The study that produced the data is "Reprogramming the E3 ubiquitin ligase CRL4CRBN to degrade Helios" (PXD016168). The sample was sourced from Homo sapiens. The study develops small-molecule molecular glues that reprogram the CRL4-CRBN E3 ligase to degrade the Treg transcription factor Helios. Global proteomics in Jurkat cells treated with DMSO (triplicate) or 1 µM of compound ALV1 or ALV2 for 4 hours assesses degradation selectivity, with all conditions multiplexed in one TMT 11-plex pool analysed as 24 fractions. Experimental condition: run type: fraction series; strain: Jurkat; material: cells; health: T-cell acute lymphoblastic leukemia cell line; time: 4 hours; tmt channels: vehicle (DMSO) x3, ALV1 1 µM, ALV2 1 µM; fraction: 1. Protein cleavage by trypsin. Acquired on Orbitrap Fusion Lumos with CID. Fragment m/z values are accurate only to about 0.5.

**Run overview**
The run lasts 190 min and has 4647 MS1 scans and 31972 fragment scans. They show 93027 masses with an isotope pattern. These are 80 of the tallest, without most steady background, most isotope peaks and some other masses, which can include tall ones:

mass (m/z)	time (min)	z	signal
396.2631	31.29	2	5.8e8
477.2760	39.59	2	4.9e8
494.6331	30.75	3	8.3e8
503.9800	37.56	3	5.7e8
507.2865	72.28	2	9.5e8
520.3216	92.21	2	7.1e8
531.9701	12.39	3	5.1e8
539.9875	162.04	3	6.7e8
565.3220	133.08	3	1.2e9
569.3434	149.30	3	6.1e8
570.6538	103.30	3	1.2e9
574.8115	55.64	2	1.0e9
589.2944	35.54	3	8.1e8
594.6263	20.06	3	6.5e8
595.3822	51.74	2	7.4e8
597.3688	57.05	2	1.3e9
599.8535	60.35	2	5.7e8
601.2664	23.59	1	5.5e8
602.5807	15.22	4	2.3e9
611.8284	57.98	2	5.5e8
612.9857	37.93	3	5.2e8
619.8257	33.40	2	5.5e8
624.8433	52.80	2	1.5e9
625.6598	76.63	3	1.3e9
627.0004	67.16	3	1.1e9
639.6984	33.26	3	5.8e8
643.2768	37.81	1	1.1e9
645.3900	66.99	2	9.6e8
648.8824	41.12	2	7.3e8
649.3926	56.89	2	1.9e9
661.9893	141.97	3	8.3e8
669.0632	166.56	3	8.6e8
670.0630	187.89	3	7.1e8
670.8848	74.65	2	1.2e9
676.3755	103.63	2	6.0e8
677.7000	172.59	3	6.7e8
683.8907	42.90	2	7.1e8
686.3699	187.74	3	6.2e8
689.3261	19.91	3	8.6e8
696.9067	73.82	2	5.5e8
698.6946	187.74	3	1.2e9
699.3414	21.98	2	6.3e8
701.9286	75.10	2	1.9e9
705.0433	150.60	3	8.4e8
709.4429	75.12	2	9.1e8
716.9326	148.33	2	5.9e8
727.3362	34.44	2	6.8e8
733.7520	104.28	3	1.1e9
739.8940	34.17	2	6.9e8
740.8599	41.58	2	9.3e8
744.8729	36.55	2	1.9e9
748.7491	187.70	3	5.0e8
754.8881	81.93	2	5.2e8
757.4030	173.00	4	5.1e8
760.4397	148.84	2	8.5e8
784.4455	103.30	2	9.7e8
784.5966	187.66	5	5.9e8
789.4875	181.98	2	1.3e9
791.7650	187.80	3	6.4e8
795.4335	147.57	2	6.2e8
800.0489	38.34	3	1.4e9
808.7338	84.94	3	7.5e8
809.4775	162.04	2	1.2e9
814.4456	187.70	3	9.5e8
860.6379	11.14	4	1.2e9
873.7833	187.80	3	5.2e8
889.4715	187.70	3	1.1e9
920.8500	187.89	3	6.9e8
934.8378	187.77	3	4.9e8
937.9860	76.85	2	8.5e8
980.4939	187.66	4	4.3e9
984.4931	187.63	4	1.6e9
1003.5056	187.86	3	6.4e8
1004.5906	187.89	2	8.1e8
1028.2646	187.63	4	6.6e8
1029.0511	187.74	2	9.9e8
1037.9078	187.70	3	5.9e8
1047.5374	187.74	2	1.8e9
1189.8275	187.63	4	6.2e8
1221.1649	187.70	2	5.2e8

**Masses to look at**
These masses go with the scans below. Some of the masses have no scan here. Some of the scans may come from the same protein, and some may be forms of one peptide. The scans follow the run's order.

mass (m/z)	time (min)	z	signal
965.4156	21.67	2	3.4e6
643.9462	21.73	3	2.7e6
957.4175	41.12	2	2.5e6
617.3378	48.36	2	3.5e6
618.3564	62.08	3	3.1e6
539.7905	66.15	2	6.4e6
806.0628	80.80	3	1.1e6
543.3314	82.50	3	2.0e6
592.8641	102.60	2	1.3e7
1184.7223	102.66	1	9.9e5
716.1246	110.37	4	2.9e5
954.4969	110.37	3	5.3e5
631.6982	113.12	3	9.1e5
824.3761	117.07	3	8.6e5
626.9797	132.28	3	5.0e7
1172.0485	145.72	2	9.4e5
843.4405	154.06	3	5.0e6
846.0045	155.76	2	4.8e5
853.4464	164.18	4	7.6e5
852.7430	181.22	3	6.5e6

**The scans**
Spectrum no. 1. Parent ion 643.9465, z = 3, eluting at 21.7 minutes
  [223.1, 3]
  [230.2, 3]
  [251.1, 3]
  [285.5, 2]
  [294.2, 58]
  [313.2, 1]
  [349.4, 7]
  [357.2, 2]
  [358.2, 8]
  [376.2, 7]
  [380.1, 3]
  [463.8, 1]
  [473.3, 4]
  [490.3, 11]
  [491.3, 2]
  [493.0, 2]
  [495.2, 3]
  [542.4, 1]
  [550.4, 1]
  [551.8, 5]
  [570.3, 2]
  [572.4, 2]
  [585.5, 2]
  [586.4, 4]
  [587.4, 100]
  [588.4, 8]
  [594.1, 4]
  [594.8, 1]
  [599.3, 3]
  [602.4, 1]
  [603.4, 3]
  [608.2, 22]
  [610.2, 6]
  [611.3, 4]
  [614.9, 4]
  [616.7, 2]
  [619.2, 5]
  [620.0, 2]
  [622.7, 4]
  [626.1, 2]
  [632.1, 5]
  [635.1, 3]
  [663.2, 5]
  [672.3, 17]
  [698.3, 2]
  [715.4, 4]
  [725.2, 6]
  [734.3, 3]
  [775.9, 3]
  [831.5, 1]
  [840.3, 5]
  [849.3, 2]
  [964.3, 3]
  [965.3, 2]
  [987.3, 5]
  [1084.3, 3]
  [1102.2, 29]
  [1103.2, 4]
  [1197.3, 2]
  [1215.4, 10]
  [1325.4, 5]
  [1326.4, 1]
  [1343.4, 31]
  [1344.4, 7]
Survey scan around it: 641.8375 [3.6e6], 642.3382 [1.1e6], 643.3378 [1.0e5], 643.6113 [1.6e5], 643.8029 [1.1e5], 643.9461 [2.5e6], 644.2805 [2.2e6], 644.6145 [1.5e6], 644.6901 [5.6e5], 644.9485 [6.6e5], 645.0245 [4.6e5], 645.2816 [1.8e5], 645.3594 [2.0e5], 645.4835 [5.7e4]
Peak annotations: 223.1 is a2; 251.1 is b2; 294.2 is y3++; 358.2 is y1-H2O or y4++; 376.2 is y1; 380.1 is b3; 473.3 is y2-NH3; 490.3 is y2; 491.3 is y2 isotope; 495.2 is b4; 551.8 is b9++; 587.4 is y3; 588.4 is y3 isotope; 599.3 is b10-H2O++; 603.4 is y8++; 608.2 is b10++; 610.2 is b5; 663.2 is b11-H2O++; 672.3 is b11++; 715.4 is y4; 725.2 is b6; 775.9 is y11++; 987.3 is b8; 1084.3 is b9-H2O; 1102.2 is b9; 1103.2 is b9 isotope; 1197.3 is b10-H2O; 1215.4 is b10; 1325.4 is b11-H2O; 1343.4 is b11; 1344.4 is b11 isotope
Plausible peptides:
1. SYEDDDDM(ox)DLQPNK(tmt) 0.99

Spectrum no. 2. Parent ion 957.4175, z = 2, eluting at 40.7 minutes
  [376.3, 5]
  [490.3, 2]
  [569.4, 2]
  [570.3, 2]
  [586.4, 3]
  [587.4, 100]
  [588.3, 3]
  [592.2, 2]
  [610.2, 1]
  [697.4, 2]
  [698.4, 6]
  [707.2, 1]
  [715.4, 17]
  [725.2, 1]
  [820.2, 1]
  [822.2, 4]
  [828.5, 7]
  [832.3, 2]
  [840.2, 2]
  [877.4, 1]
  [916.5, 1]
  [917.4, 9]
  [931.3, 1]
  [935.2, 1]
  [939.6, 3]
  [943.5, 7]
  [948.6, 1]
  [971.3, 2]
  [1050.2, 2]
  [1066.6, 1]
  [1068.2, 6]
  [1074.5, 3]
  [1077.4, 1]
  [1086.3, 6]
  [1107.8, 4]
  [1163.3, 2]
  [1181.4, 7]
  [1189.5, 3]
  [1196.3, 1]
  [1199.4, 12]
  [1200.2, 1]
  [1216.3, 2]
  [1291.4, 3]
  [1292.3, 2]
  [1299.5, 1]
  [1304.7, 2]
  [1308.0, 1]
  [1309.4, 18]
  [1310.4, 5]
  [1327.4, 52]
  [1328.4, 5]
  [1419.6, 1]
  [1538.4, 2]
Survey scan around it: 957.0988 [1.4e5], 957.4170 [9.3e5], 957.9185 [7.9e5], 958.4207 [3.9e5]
Against scan 1, the neutral mass is about 16.00 Da lighter. Recurring here: that scan's b5, b6, y1, y2, y3 and y4. Moved by the same mass: that scan's b8 to 971.3, b9 to 1086.3, b10 to 1199.4, b11 to 1327.4.
Peak annotations: 376.3 is y1; 490.3 is y2; 586.4 is y8-H2O++; 587.4 is y3; 588.3 is y3 isotope; 592.2 is b5-H2O; 610.2 is b5; 698.4 is y4-NH3; 715.4 is y4; 725.2 is b6; 822.2 is b7-H2O; 828.5 is y5; 832.3 is y12++; 840.2 is b7; 943.5 is y6; 971.3 is b8; 1068.2 is b9-H2O; 1074.5 is y7; 1086.3 is b9; 1181.4 is b10-H2O; 1189.5 is y8; 1199.4 is b10; 1200.2 is b10 isotope; 1304.7 is y9; 1309.4 is b11-H2O; 1327.4 is b11; 1328.4 is b11 isotope
Plausible peptides:
1. SYEDDDDMDLQPNK(tmt) 0.99

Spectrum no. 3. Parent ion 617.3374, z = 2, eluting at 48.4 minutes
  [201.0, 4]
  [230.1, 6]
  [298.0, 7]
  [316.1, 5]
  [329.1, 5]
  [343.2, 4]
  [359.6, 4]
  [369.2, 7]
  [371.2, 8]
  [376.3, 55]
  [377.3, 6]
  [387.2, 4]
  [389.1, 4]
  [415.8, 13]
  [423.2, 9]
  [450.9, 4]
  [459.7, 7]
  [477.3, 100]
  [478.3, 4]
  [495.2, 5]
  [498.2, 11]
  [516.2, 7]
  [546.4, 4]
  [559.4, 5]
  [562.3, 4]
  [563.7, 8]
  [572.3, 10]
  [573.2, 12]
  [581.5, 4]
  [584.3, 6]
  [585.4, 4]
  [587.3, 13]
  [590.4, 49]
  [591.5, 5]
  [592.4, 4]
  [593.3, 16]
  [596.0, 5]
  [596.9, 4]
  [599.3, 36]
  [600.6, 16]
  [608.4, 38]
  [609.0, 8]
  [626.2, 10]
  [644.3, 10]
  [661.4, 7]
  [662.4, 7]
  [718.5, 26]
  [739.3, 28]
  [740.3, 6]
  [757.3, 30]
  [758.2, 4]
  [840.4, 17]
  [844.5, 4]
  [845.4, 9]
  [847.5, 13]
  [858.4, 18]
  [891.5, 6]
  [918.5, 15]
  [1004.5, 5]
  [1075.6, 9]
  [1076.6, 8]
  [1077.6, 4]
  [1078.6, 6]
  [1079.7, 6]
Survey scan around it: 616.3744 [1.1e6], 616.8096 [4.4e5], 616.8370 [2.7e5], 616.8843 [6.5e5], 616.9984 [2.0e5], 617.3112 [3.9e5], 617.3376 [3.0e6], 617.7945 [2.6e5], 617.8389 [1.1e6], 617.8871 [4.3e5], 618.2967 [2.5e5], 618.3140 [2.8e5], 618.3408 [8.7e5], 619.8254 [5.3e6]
Peak annotations: 298.0 is b2-H2O; 316.1 is b2; 369.2 is b3-H2O; 376.3 is y1; 377.3 is y1 isotope; 387.2 is b3; 477.3 is y2; 478.3 is y2 isotope; 498.2 is b4-H2O; 516.2 is b4; 590.4 is y3; 591.5 is y3 isotope; 608.4 is precursor-H2O++; 626.2 is b5-H2O; 644.3 is b5; 718.5 is y4; 739.3 is b6-H2O; 757.3 is b6; 758.2 is b6 isotope; 840.4 is b7-H2O; 847.5 is y5; 858.4 is b7; 918.5 is y6
Plausible peptides:
1. EWAEQLTK(tmt) 0.99

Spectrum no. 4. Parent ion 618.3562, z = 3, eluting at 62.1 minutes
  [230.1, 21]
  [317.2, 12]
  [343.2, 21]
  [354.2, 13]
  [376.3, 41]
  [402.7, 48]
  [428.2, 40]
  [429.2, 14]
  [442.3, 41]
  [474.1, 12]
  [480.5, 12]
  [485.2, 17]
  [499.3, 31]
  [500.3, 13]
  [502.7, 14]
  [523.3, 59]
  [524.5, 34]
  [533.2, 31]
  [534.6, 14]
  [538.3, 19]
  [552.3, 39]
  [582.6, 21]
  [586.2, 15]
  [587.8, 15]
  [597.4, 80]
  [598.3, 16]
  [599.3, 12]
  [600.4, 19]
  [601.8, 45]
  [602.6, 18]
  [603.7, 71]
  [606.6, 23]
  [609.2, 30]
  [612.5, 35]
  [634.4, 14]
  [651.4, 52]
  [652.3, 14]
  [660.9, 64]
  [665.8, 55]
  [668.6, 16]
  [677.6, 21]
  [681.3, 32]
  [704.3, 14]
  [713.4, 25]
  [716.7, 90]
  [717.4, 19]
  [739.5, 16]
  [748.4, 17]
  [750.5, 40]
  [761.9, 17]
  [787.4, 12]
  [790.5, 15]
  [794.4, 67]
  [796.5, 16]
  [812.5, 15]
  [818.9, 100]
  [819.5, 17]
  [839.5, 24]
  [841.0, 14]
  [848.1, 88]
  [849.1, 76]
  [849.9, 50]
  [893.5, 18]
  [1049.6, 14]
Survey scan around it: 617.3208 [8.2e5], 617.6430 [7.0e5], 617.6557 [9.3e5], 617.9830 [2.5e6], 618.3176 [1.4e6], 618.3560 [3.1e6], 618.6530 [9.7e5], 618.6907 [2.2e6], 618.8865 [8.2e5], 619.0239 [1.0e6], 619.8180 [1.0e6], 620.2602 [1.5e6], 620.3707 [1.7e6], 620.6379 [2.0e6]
Peak annotations: 376.3 is y1; 402.7 is b5++; 523.3 is y2; 533.2 is b3; 552.3 is b8++; 601.8 is b9++; 612.5 is precursor-H2O+++; 651.4 is y3; 652.3 is y3 isotope; 660.9 is y9++; 665.8 is b10++; 739.5 is b11++; 750.5 is y4; 761.9 is y11++; 1049.6 is y7
Plausible peptides:
1. (tmt)-TSDRDVTVVQFK(tmt) 0.99

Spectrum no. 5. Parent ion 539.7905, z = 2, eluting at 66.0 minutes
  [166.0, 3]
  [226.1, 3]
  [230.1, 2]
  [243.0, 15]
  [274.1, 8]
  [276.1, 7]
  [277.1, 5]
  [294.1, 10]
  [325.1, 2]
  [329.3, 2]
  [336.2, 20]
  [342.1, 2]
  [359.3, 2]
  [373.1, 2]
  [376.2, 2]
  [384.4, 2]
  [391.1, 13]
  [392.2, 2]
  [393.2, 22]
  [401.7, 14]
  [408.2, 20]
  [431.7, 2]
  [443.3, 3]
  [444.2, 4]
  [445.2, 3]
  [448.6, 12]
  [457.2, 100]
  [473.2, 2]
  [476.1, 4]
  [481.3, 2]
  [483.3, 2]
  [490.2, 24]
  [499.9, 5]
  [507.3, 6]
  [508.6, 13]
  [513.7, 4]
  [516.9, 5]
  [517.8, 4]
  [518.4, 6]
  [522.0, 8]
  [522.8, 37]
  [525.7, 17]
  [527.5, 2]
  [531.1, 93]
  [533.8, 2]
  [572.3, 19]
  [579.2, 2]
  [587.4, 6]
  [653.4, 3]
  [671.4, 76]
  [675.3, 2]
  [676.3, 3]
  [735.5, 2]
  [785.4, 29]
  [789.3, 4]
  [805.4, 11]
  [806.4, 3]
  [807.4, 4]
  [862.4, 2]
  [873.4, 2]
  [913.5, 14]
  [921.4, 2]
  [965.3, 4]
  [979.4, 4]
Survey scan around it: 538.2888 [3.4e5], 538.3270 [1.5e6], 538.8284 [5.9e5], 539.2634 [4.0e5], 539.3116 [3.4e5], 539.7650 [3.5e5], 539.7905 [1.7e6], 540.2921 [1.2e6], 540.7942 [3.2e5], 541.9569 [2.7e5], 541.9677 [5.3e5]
Peak annotations: 166.0 is y1; 276.1 is y2-H2O; 294.1 is y2; 329.3 is b1; 391.1 is y3-NH3; 392.2 is y3-NH3 isotope; 408.2 is y3; 443.3 is b2; 490.2 is y4-NH3; 507.3 is y4; 531.1 is precursor-H2O++; 572.3 is b3; 653.4 is b4-H2O; 671.4 is b4; 785.4 is b5; 913.5 is b6
Plausible peptides:
1. (tmt)-VNEVNQF 0.99

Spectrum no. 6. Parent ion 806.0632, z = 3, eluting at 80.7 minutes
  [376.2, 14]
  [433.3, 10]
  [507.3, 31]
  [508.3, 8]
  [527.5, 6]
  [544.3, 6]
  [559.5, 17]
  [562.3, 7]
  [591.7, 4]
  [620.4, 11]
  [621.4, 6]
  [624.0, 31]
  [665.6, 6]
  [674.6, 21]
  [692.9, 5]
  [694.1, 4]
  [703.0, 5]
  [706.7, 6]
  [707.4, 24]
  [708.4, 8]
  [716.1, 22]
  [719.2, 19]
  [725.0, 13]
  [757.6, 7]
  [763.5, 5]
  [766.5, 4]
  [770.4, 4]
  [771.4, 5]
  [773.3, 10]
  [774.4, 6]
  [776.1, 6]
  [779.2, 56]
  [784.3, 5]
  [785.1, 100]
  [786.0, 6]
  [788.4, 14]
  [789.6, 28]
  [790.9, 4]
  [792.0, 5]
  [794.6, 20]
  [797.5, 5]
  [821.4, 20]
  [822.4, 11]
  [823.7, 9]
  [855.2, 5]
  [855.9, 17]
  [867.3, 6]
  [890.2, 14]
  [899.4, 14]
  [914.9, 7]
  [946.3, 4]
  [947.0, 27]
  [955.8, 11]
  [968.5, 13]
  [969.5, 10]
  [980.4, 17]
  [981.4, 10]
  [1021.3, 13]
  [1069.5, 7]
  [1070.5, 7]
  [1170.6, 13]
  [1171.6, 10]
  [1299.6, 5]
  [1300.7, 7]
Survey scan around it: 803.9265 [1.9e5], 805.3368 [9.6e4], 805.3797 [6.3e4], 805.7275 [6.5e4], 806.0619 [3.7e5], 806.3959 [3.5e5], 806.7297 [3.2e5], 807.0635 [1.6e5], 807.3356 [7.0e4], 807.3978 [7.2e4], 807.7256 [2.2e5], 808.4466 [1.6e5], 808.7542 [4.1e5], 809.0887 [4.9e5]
Peak annotations: 376.2 is y1; 507.3 is y2; 508.3 is y2 isotope; 559.5 is b8++; 620.4 is y3; 621.4 is y3 isotope; 624.0 is b9++; 674.6 is b10++; 707.4 is y4; 708.4 is y4 isotope; 719.2 is y10++; 725.0 is b11++; 766.5 is y11-H2O++; 821.4 is y5; 822.4 is y5 isotope; 855.9 is b13++; 867.3 is b6; 955.8 is b15++; 968.5 is y6; 969.5 is y6 isotope; 980.4 is b7; 981.4 is b7 isotope; 1021.3 is b16++; 1069.5 is y7; 1170.6 is y8; 1171.6 is y8 isotope; 1299.6 is y9
Plausible peptides:
1. (tmt)-GM(ox)ESC(cam)GIHETTFNSIMK(tmt) 0.99

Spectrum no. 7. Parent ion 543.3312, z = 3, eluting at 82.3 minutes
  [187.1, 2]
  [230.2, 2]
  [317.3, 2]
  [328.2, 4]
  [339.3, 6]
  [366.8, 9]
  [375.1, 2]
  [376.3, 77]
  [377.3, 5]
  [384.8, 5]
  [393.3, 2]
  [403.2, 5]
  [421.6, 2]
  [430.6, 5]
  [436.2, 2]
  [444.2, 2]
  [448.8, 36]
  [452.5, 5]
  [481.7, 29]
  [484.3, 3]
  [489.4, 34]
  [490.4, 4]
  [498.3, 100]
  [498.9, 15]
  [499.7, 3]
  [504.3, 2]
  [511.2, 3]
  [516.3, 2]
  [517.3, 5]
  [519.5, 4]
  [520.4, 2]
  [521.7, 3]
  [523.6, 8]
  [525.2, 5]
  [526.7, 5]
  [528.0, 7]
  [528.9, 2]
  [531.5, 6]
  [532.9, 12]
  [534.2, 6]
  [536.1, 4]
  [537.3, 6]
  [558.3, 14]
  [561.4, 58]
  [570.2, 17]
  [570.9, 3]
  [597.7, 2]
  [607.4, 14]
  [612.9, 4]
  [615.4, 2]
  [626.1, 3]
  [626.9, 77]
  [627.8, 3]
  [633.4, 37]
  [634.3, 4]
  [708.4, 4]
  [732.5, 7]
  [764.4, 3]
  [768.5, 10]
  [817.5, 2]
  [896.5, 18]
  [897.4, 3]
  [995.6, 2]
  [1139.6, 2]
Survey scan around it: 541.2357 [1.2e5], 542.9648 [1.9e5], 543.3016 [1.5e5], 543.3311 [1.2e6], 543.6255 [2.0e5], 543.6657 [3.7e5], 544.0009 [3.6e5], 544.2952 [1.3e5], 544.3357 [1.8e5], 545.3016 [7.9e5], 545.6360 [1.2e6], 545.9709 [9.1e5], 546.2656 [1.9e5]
Peak annotations: 317.3 is y4++; 366.8 is y5++; 376.3 is y1; 377.3 is y1 isotope; 384.8 is b5++; 448.8 is b6++; 489.4 is y2; 490.4 is y2 isotope; 498.3 is b7++; 532.9 is b8-H2O++; 536.1 is y8++; 558.3 is b3; 561.4 is b9-H2O++; 570.2 is b9++; 615.4 is y4-H2O; 626.9 is b10++; 633.4 is y4; 634.3 is y4 isotope; 732.5 is y5; 768.5 is b5; 896.5 is b6; 897.4 is b6 isotope; 995.6 is b7; 1139.6 is b9
Plausible peptides:
1. (tmt)-EQAPLQVSGIK(tmt) 0.99

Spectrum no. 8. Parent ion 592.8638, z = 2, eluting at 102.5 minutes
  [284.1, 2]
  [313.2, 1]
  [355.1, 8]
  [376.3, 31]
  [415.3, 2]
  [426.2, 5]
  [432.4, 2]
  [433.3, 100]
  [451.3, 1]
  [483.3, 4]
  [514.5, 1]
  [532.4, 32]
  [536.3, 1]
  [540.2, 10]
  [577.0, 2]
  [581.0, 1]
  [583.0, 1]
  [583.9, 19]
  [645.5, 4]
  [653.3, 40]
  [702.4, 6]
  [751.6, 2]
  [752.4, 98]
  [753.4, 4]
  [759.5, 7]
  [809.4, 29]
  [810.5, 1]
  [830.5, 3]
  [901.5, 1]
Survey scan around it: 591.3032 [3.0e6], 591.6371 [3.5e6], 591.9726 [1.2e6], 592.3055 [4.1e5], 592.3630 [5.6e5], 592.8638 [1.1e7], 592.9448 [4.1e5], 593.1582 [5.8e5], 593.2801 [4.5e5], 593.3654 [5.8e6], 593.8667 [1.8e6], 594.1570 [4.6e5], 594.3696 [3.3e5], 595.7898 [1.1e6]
Peak annotations: 355.1 is b4; 376.3 is y1; 426.2 is b5; 433.3 is y2; 483.3 is b6; 532.4 is y3; 540.2 is b7; 583.9 is precursor-H2O++; 645.5 is y4; 653.3 is b8; 702.4 is y5; 752.4 is b9; 753.4 is b9 isotope; 759.5 is y6; 809.4 is b10; 810.5 is b10 isotope; 830.5 is y7
Plausible peptides:
1. (ac)-AAVAAGGLVGK(tmt) 0.99

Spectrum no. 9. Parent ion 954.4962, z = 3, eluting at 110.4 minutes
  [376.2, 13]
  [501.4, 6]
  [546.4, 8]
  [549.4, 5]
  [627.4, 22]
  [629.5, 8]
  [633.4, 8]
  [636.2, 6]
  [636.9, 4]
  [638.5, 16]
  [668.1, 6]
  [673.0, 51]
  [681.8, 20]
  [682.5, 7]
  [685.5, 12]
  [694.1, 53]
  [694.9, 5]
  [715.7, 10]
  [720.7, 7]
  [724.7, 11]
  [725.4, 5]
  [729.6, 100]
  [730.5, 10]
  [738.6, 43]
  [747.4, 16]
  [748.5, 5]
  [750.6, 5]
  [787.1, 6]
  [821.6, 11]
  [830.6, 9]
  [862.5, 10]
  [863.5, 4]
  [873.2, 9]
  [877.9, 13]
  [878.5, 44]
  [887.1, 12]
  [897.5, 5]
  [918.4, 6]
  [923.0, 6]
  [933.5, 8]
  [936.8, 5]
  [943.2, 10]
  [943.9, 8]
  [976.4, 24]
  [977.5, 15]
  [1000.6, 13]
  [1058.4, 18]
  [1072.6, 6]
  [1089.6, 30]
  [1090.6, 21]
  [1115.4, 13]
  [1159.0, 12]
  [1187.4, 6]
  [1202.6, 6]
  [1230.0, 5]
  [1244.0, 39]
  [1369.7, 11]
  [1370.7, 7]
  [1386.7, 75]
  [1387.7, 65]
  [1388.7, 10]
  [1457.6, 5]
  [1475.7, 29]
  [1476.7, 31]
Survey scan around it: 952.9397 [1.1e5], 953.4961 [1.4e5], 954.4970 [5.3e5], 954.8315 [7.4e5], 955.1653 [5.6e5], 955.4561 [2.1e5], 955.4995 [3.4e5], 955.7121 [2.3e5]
Peak annotations: 376.2 is y1; 501.4 is b3; 546.4 is y3; 633.4 is y4; 638.5 is b10++ or b4; 673.0 is b11-H2O++; 681.8 is b11++; 694.1 is y11++; 725.4 is b5; 729.6 is b12-H2O++; 738.6 is b12++; 747.4 is y5; 748.5 is y5 isotope; 750.6 is y12++; 787.1 is b13++; 821.6 is b14-H2O++; 830.6 is b14++; 862.5 is y6; 863.5 is y6 isotope; 877.9 is b15-H2O++; 887.1 is b15++; 943.9 is b16++; 976.4 is y7; 977.5 is y7 isotope; 1000.6 is b17++; 1058.4 is b18++; 1072.6 is y8-NH3; 1089.6 is y8; 1090.6 is y8 isotope; 1115.4 is b9 or b19++; 1159.0 is b20++; 1202.6 is y9; 1244.0 is b22++; 1369.7 is y11-NH3; 1370.7 is y11-NH3 isotope; 1386.7 is y11; 1387.7 is y11 isotope; 1457.6 is b12-H2O; 1475.7 is b12; 1476.7 is b12 isotope
Plausible peptides:
1. (tmt)-SAIHSSESSC(cam)SLPSILNDNSGIK(tmt) 0.99

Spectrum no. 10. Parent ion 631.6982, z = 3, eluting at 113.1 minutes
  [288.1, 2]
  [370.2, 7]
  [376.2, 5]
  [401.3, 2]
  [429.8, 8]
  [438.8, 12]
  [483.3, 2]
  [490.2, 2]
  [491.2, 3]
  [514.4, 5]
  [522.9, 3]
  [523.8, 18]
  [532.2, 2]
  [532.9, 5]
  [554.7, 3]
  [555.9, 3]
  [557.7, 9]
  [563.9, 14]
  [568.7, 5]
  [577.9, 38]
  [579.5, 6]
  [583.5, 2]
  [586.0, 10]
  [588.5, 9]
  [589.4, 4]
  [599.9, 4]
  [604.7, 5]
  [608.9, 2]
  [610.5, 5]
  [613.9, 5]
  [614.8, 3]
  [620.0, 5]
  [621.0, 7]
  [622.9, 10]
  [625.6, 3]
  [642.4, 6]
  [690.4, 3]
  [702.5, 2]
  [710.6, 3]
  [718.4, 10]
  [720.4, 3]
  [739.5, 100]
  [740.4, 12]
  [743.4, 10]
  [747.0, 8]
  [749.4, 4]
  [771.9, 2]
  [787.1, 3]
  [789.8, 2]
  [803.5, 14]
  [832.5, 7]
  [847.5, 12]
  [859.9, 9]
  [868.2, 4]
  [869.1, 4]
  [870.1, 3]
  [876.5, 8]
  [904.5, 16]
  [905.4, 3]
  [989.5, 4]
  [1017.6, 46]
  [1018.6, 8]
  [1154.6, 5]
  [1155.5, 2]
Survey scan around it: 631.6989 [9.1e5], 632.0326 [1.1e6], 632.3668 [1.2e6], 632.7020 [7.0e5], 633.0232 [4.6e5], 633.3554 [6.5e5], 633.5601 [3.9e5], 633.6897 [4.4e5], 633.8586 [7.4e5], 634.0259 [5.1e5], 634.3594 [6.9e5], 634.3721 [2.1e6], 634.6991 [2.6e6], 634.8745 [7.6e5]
Peak annotations: 288.1 is y2; 370.2 is y6++; 401.3 is y3; 438.8 is y7++; 490.2 is b2; 514.4 is y4; 523.8 is y9++; 577.9 is b8++; 588.5 is y10++; 642.4 is y5; 702.5 is y12++; 718.4 is b4; 739.5 is y6; 740.4 is y6 isotope; 747.0 is b11++; 803.5 is b12++; 847.5 is b5; 859.9 is b13++; 876.5 is y7; 904.5 is b6; 905.4 is b6 isotope; 989.5 is y8; 1017.6 is b7; 1018.6 is b7 isotope; 1154.6 is b8; 1155.5 is b8 isotope
Plausible peptides:
1. (tmt)-PYVEEGLHPQIIIR 0.90
2. (tmt)-QQTMELGHHILK(tmt) 0.05
More than one sequence is compatible with the scan.

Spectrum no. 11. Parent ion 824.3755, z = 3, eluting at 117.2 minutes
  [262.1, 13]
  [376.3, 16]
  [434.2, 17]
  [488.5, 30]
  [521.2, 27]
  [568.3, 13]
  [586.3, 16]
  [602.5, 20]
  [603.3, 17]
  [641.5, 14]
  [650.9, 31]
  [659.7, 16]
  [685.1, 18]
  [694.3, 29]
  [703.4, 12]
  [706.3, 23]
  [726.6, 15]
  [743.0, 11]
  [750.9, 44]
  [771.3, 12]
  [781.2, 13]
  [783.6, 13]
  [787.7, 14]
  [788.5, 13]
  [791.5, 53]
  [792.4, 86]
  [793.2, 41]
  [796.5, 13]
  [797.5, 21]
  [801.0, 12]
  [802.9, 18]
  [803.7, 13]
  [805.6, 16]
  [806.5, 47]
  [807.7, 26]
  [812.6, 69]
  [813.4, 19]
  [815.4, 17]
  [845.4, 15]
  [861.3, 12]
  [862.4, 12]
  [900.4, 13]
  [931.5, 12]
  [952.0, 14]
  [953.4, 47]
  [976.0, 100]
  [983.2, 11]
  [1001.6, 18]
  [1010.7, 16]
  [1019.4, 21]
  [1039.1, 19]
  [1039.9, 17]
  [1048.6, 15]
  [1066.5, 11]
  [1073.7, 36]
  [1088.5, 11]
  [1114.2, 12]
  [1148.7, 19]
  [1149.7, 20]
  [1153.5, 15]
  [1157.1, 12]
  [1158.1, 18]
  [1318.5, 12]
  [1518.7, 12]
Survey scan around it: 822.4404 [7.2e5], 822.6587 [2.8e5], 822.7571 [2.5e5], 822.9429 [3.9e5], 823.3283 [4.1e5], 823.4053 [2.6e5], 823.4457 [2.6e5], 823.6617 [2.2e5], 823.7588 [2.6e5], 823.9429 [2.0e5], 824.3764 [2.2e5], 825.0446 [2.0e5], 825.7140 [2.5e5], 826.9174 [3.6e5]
Peak annotations: 262.1 is y2; 434.2 is y4; 521.2 is y5; 650.9 is b10-H2O++; 659.7 is b10++; 694.3 is b11-H2O++; 703.4 is b11++; 706.3 is y7; 750.9 is b12-H2O++; 900.4 is b6; 931.5 is b15-H2O++; 953.4 is y9; 976.0 is b16++; 1001.6 is b7; 1010.7 is b17-H2O++; 1019.4 is b17++; 1039.1 is b18-H2O++; 1066.5 is y10; 1088.5 is b8; 1153.5 is y11; 1318.5 is b10; 1518.7 is b12
Plausible peptides:
1. (tmt)-GPGSWWTSTESLC(cam)SNASGDSR 0.99

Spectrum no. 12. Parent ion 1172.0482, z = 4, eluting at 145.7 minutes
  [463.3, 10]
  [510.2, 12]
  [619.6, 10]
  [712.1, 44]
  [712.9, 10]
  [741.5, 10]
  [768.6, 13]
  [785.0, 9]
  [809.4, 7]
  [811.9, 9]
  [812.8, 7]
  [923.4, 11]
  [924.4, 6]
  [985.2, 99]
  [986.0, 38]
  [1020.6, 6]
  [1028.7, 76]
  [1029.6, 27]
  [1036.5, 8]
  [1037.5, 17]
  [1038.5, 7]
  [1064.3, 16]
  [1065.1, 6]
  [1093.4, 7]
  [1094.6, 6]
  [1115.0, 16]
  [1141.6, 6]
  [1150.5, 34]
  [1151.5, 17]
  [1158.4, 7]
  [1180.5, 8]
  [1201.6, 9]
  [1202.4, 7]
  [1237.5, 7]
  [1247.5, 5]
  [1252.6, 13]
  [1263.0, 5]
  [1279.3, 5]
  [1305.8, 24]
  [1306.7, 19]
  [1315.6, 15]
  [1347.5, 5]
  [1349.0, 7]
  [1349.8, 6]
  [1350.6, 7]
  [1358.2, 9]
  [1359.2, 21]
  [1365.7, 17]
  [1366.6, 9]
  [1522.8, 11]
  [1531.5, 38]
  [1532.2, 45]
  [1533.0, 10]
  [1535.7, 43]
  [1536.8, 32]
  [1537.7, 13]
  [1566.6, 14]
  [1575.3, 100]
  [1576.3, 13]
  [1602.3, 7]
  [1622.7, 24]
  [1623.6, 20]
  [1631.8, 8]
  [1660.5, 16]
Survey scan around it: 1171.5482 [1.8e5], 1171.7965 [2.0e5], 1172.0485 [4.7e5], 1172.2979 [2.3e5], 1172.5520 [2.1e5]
Peak annotations: 463.3 is y2; 712.1 is b11++; 741.5 is y11++; 785.0 is y12++; 809.4 is y5; 811.9 is b13++; 923.4 is y6; 924.4 is y6 isotope; 985.2 is y16++; 1028.7 is y17++; 1036.5 is y7; 1037.5 is b7; 1038.5 is b7 isotope; 1064.3 is y18++; 1141.6 is b19++; 1150.5 is b8; 1151.5 is b8 isotope; 1158.4 is y20++; 1201.6 is y21++; 1237.5 is b9; 1279.3 is b22++; 1305.8 is b23-H2O++; 1347.5 is b10-H2O; 1358.2 is b24++; 1359.2 is y24++; 1365.7 is b10; 1366.6 is b10 isotope; 1531.5 is y27++; 1535.7 is b12; 1536.8 is b12 isotope
Plausible peptides:
1. (tmt)-NETMC(cam)TALSQGISPC(cam)STLTSSTASPSTDSPC(cam)STLNSC(cam)VSK(tmt) at M+2 0.90

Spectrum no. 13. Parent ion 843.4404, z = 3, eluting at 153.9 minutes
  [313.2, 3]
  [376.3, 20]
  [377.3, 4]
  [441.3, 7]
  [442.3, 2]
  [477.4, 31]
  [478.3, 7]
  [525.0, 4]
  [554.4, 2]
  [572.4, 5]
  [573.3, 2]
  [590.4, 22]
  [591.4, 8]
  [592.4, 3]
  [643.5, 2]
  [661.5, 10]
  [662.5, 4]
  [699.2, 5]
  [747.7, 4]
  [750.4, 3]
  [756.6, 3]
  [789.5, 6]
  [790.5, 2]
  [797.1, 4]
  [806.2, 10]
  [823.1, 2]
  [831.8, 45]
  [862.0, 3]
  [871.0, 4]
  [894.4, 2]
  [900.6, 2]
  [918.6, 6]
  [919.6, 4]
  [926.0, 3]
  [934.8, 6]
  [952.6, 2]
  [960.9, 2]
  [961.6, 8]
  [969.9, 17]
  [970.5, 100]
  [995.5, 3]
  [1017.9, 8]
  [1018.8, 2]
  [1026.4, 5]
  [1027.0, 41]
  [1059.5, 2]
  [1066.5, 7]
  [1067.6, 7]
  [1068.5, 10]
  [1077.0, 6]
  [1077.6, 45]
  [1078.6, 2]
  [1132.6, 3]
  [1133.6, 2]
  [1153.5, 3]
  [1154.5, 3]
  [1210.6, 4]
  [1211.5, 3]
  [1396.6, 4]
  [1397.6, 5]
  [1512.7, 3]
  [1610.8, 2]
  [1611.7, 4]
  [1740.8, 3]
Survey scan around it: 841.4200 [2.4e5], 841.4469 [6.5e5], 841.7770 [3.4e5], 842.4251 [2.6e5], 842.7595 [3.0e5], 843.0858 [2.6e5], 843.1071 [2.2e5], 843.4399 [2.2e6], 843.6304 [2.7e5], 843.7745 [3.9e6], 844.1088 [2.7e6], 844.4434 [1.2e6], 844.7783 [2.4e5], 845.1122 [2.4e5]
Peak annotations: 376.3 is y1; 377.3 is y1 isotope; 477.4 is y2; 478.3 is y2 isotope; 572.4 is y3-H2O; 573.3 is y3-H2O isotope; 590.4 is y3; 591.4 is y3 isotope; 643.5 is y4-H2O; 661.5 is y4; 662.5 is y4 isotope; 750.4 is b6; 789.5 is y5; 790.5 is y5 isotope; 806.2 is b15++; 894.4 is b8; 900.6 is y6-H2O; 918.6 is y6; 919.6 is y6 isotope; 969.9 is b18++; 995.5 is b9; 1066.5 is b10; 1077.0 is b20++; 1132.6 is y8; 1133.6 is y8 isotope; 1153.5 is b11; 1154.5 is b11 isotope; 1210.6 is b12; 1211.5 is b12 isotope; 1396.6 is b13; 1610.8 is b15
Plausible peptides:
1. (tmt)-GTGFGTGSTASGWDVEQALTK(tmt) 0.99

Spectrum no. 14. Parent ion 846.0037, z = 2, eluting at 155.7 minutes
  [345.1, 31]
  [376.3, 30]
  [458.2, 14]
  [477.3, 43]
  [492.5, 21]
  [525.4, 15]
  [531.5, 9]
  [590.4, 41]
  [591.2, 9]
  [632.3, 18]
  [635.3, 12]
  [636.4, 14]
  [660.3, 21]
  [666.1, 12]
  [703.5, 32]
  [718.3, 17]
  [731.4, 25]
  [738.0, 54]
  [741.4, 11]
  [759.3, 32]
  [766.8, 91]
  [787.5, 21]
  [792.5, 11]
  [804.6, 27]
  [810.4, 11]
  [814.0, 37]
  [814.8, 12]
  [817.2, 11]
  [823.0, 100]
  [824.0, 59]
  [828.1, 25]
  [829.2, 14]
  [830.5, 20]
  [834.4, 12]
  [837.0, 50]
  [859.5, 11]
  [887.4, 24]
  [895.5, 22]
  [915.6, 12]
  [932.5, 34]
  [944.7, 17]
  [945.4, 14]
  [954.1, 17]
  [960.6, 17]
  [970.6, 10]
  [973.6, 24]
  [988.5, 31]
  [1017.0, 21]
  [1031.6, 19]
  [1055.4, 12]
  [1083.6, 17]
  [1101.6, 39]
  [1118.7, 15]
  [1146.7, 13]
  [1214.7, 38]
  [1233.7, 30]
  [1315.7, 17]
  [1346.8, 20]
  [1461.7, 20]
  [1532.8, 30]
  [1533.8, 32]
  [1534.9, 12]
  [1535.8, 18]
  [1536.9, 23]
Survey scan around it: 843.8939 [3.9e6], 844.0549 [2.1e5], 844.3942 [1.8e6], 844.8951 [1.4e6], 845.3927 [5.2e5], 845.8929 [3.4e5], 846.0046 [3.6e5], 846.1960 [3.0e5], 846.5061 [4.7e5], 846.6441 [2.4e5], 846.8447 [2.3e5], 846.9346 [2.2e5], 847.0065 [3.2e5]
Peak annotations: 345.1 is b1; 376.3 is y1; 458.2 is b2; 477.3 is y2; 590.4 is y3; 591.2 is y3 isotope; 632.3 is a4; 660.3 is b4; 703.5 is y4; 731.4 is a5; 741.4 is b5-H2O; 759.3 is b5; 787.5 is y5-NH3; 804.6 is y5; 837.0 is precursor-H2O++; 859.5 is a6; 887.4 is b6; 932.5 is y6; 988.5 is b7; 1031.6 is y7; 1083.6 is b8-H2O; 1101.6 is b8; 1146.7 is y8; 1214.7 is b9; 1233.7 is y9; 1315.7 is b10; 1346.8 is y10
Plausible peptides:
1. (tmt)-DLSS(fo)VQTLLTK(tmt) 0.45
2. (tmt)-DLS(fo)SVQTLLTK(tmt) 0.45
The peaks do not settle the modification site.

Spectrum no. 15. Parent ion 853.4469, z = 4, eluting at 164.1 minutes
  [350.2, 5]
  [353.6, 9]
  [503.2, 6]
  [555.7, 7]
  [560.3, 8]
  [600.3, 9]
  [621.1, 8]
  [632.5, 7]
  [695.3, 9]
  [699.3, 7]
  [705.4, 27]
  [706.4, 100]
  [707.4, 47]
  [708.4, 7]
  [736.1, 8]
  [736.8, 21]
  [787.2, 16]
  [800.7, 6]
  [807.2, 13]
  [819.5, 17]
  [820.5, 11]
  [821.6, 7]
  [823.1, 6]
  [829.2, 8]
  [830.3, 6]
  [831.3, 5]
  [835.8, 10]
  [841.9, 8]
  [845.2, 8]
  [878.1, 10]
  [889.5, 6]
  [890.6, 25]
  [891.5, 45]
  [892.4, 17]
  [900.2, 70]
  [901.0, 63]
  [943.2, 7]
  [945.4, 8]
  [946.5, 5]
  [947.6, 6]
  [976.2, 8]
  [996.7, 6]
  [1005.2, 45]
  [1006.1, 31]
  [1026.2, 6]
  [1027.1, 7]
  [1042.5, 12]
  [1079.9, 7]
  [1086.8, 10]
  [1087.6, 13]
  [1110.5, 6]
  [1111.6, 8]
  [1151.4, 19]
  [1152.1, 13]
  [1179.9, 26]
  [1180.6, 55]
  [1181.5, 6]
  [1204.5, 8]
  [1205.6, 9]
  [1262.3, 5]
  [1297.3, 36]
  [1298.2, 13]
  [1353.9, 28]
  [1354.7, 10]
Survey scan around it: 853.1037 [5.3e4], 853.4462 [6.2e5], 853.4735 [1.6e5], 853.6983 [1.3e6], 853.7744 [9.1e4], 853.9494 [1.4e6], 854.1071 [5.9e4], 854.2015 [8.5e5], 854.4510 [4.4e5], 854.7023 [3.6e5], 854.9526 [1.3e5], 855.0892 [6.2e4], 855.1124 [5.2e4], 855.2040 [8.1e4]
Peak annotations: 706.4 is y6; 707.4 is y6 isotope; 807.2 is y14++; 819.5 is y7; 820.5 is y7 isotope; 890.6 is y8; 900.2 is b16++; 945.4 is b7; 946.5 is b7 isotope; 1005.2 is b18++; 1026.2 is y18++; 1086.8 is b19++; 1110.5 is y10; 1151.4 is b20++; 1179.9 is b21++; 1204.5 is b10
Plausible peptides:
1. (tmt)-T(-h2o)TGIVM(ox)DSGDGVTHTVPIYEGYALPHAILR 0.10
2. (tmt)-TT(-h2o)GIVM(ox)DSGDGVTHTVPIYEGYALPHAILR 0.10
3. (tmt)-TTGIVM(ox)D(-h2o)SGDGVTHTVPIYEGYALPHAILR 0.05
The peaks do not settle the modification site.

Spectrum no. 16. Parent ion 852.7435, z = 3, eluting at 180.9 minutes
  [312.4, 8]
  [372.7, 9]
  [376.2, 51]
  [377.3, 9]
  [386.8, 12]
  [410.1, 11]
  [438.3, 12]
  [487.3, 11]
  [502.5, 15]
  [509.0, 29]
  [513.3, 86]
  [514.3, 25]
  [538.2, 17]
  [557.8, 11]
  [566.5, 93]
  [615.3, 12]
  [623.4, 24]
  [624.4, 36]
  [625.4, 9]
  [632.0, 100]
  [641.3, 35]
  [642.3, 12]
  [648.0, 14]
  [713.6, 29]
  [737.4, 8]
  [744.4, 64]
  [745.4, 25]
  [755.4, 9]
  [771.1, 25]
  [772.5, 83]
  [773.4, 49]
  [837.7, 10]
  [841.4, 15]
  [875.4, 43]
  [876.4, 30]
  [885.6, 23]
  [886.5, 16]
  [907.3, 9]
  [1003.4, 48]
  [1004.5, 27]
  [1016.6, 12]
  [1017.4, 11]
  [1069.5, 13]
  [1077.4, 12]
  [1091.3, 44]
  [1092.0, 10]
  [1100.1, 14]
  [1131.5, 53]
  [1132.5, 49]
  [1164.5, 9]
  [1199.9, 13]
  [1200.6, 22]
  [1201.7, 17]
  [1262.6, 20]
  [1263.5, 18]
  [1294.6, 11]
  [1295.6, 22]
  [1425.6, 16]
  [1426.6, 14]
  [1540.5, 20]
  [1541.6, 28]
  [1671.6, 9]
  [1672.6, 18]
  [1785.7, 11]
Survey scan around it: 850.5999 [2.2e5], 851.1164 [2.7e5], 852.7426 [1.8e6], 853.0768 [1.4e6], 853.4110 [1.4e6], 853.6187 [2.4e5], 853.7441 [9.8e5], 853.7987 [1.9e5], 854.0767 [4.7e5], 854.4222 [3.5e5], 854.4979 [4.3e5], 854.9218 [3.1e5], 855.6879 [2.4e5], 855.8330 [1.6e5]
Peak annotations: 372.7 is b4++; 376.2 is y1; 377.3 is y1 isotope; 386.8 is y4++; 438.3 is b5++; 487.3 is b2; 509.0 is y6++; 513.3 is y2; 514.3 is y2 isotope; 566.5 is y7++ or b7++; 615.3 is b3; 624.4 is y3-NH3; 625.4 is y3-NH3 isotope; 632.0 is b8++; 641.3 is y3; 642.3 is y3 isotope; 648.0 is y8++ or y13+++; 713.6 is y9++ or b9++; 744.4 is b4; 745.4 is b4 isotope; 755.4 is y4-NH3; 771.1 is b10++; 772.5 is y4; 773.4 is y4 isotope; 841.4 is y11++; 875.4 is b5; 876.4 is b5 isotope; 885.6 is y5; 886.5 is y5 isotope; 907.3 is y12++; 1003.4 is b6; 1004.5 is b6 isotope; 1016.6 is y6; 1091.3 is b15++; 1131.5 is y7 or b7; 1262.6 is b8; 1263.5 is b8 isotope; 1294.6 is y8; 1425.6 is b9 or y9; 1540.5 is b10; 1671.6 is b11
Plausible peptides:
1. (tmt)-EQQEMQQMYDMIMQHK(tmt) 0.99

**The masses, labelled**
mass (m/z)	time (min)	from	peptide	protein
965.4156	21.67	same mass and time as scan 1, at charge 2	SYEDDDDM(ox)DLQPNK(tmt)	MCMBP
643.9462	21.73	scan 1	SYEDDDDM(ox)DLQPNK(tmt)	MCMBP
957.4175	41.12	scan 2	SYEDDDDMDLQPNK(tmt)	MCMBP
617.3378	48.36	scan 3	EWAEQLTK(tmt)	SUGP1
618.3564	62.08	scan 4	(tmt)-TSDRDVTVVQFK(tmt)	RESF1
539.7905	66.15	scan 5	(tmt)-VNEVNQF	SPTAN1
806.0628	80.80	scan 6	(tmt)-GM(ox)ESC(cam)GIHETTFNSIMK(tmt)	ACTB (or a close relative)
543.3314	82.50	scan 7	(tmt)-EQAPLQVSGIK(tmt)	RESF1
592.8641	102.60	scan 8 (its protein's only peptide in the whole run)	(ac)-AAVAAGGLVGK(tmt)	DCP1B (rests on one peptide)
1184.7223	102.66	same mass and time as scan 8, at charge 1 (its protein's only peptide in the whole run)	(ac)-AAVAAGGLVGK(tmt)	DCP1B (rests on one peptide)
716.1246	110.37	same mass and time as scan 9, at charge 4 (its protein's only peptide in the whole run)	(tmt)-SAIHSSESSC(cam)SLPSILNDNSGIK(tmt)	KIZ (rests on one peptide)
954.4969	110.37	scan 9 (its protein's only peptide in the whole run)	(tmt)-SAIHSSESSC(cam)SLPSILNDNSGIK(tmt)	KIZ (rests on one peptide)
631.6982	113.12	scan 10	(tmt)-PYVEEGLHPQIIIR	-
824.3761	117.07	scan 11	(tmt)-GPGSWWTSTESLC(cam)SNASGDSR	KANK2
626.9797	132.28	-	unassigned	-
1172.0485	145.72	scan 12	(tmt)-NETMC(cam)TALSQGISPC(cam)STLTSSTASPSTDSPC(cam)STLNSC(cam)VSK(tmt) at M+2	TANC1
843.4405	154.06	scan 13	(tmt)-GTGFGTGSTASGWDVEQALTK(tmt)	BIRC6
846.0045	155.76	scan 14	(tmt)-DLSS(fo)VQTLLTK(tmt) (site uncertain)	SPTAN1
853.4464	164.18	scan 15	(tmt)-T(-h2o)TGIVM(ox)DSGDGVTHTVPIYEGYALPHAILR (only a guess)	ACTB (or a close relative), if the peptide is right
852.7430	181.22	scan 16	(tmt)-EQQEMQQMYDMIMQHK(tmt)	SUGP1

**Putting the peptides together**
- Scans 3 and 16: 2 peptides of SURP and G-patch domain-containing protein 1 (SUGP1, Q8IWZ8). These scans cover residues 447-462 and 510-517 of its 645 residues.
- Scans 4 and 7: 2 peptides of Retroelement silencing factor 1 (RESF1, Q9HCM1). These scans cover residues 1221-1232 and 1662-1672 of its 1747 residues.
- Scans 5 and 14: 2 peptides of Spectrin alpha chain, non-erythrocytic 1 (SPTAN1, Q13813). These scans cover residues 205-211 and 2007-2017 of its 2472 residues.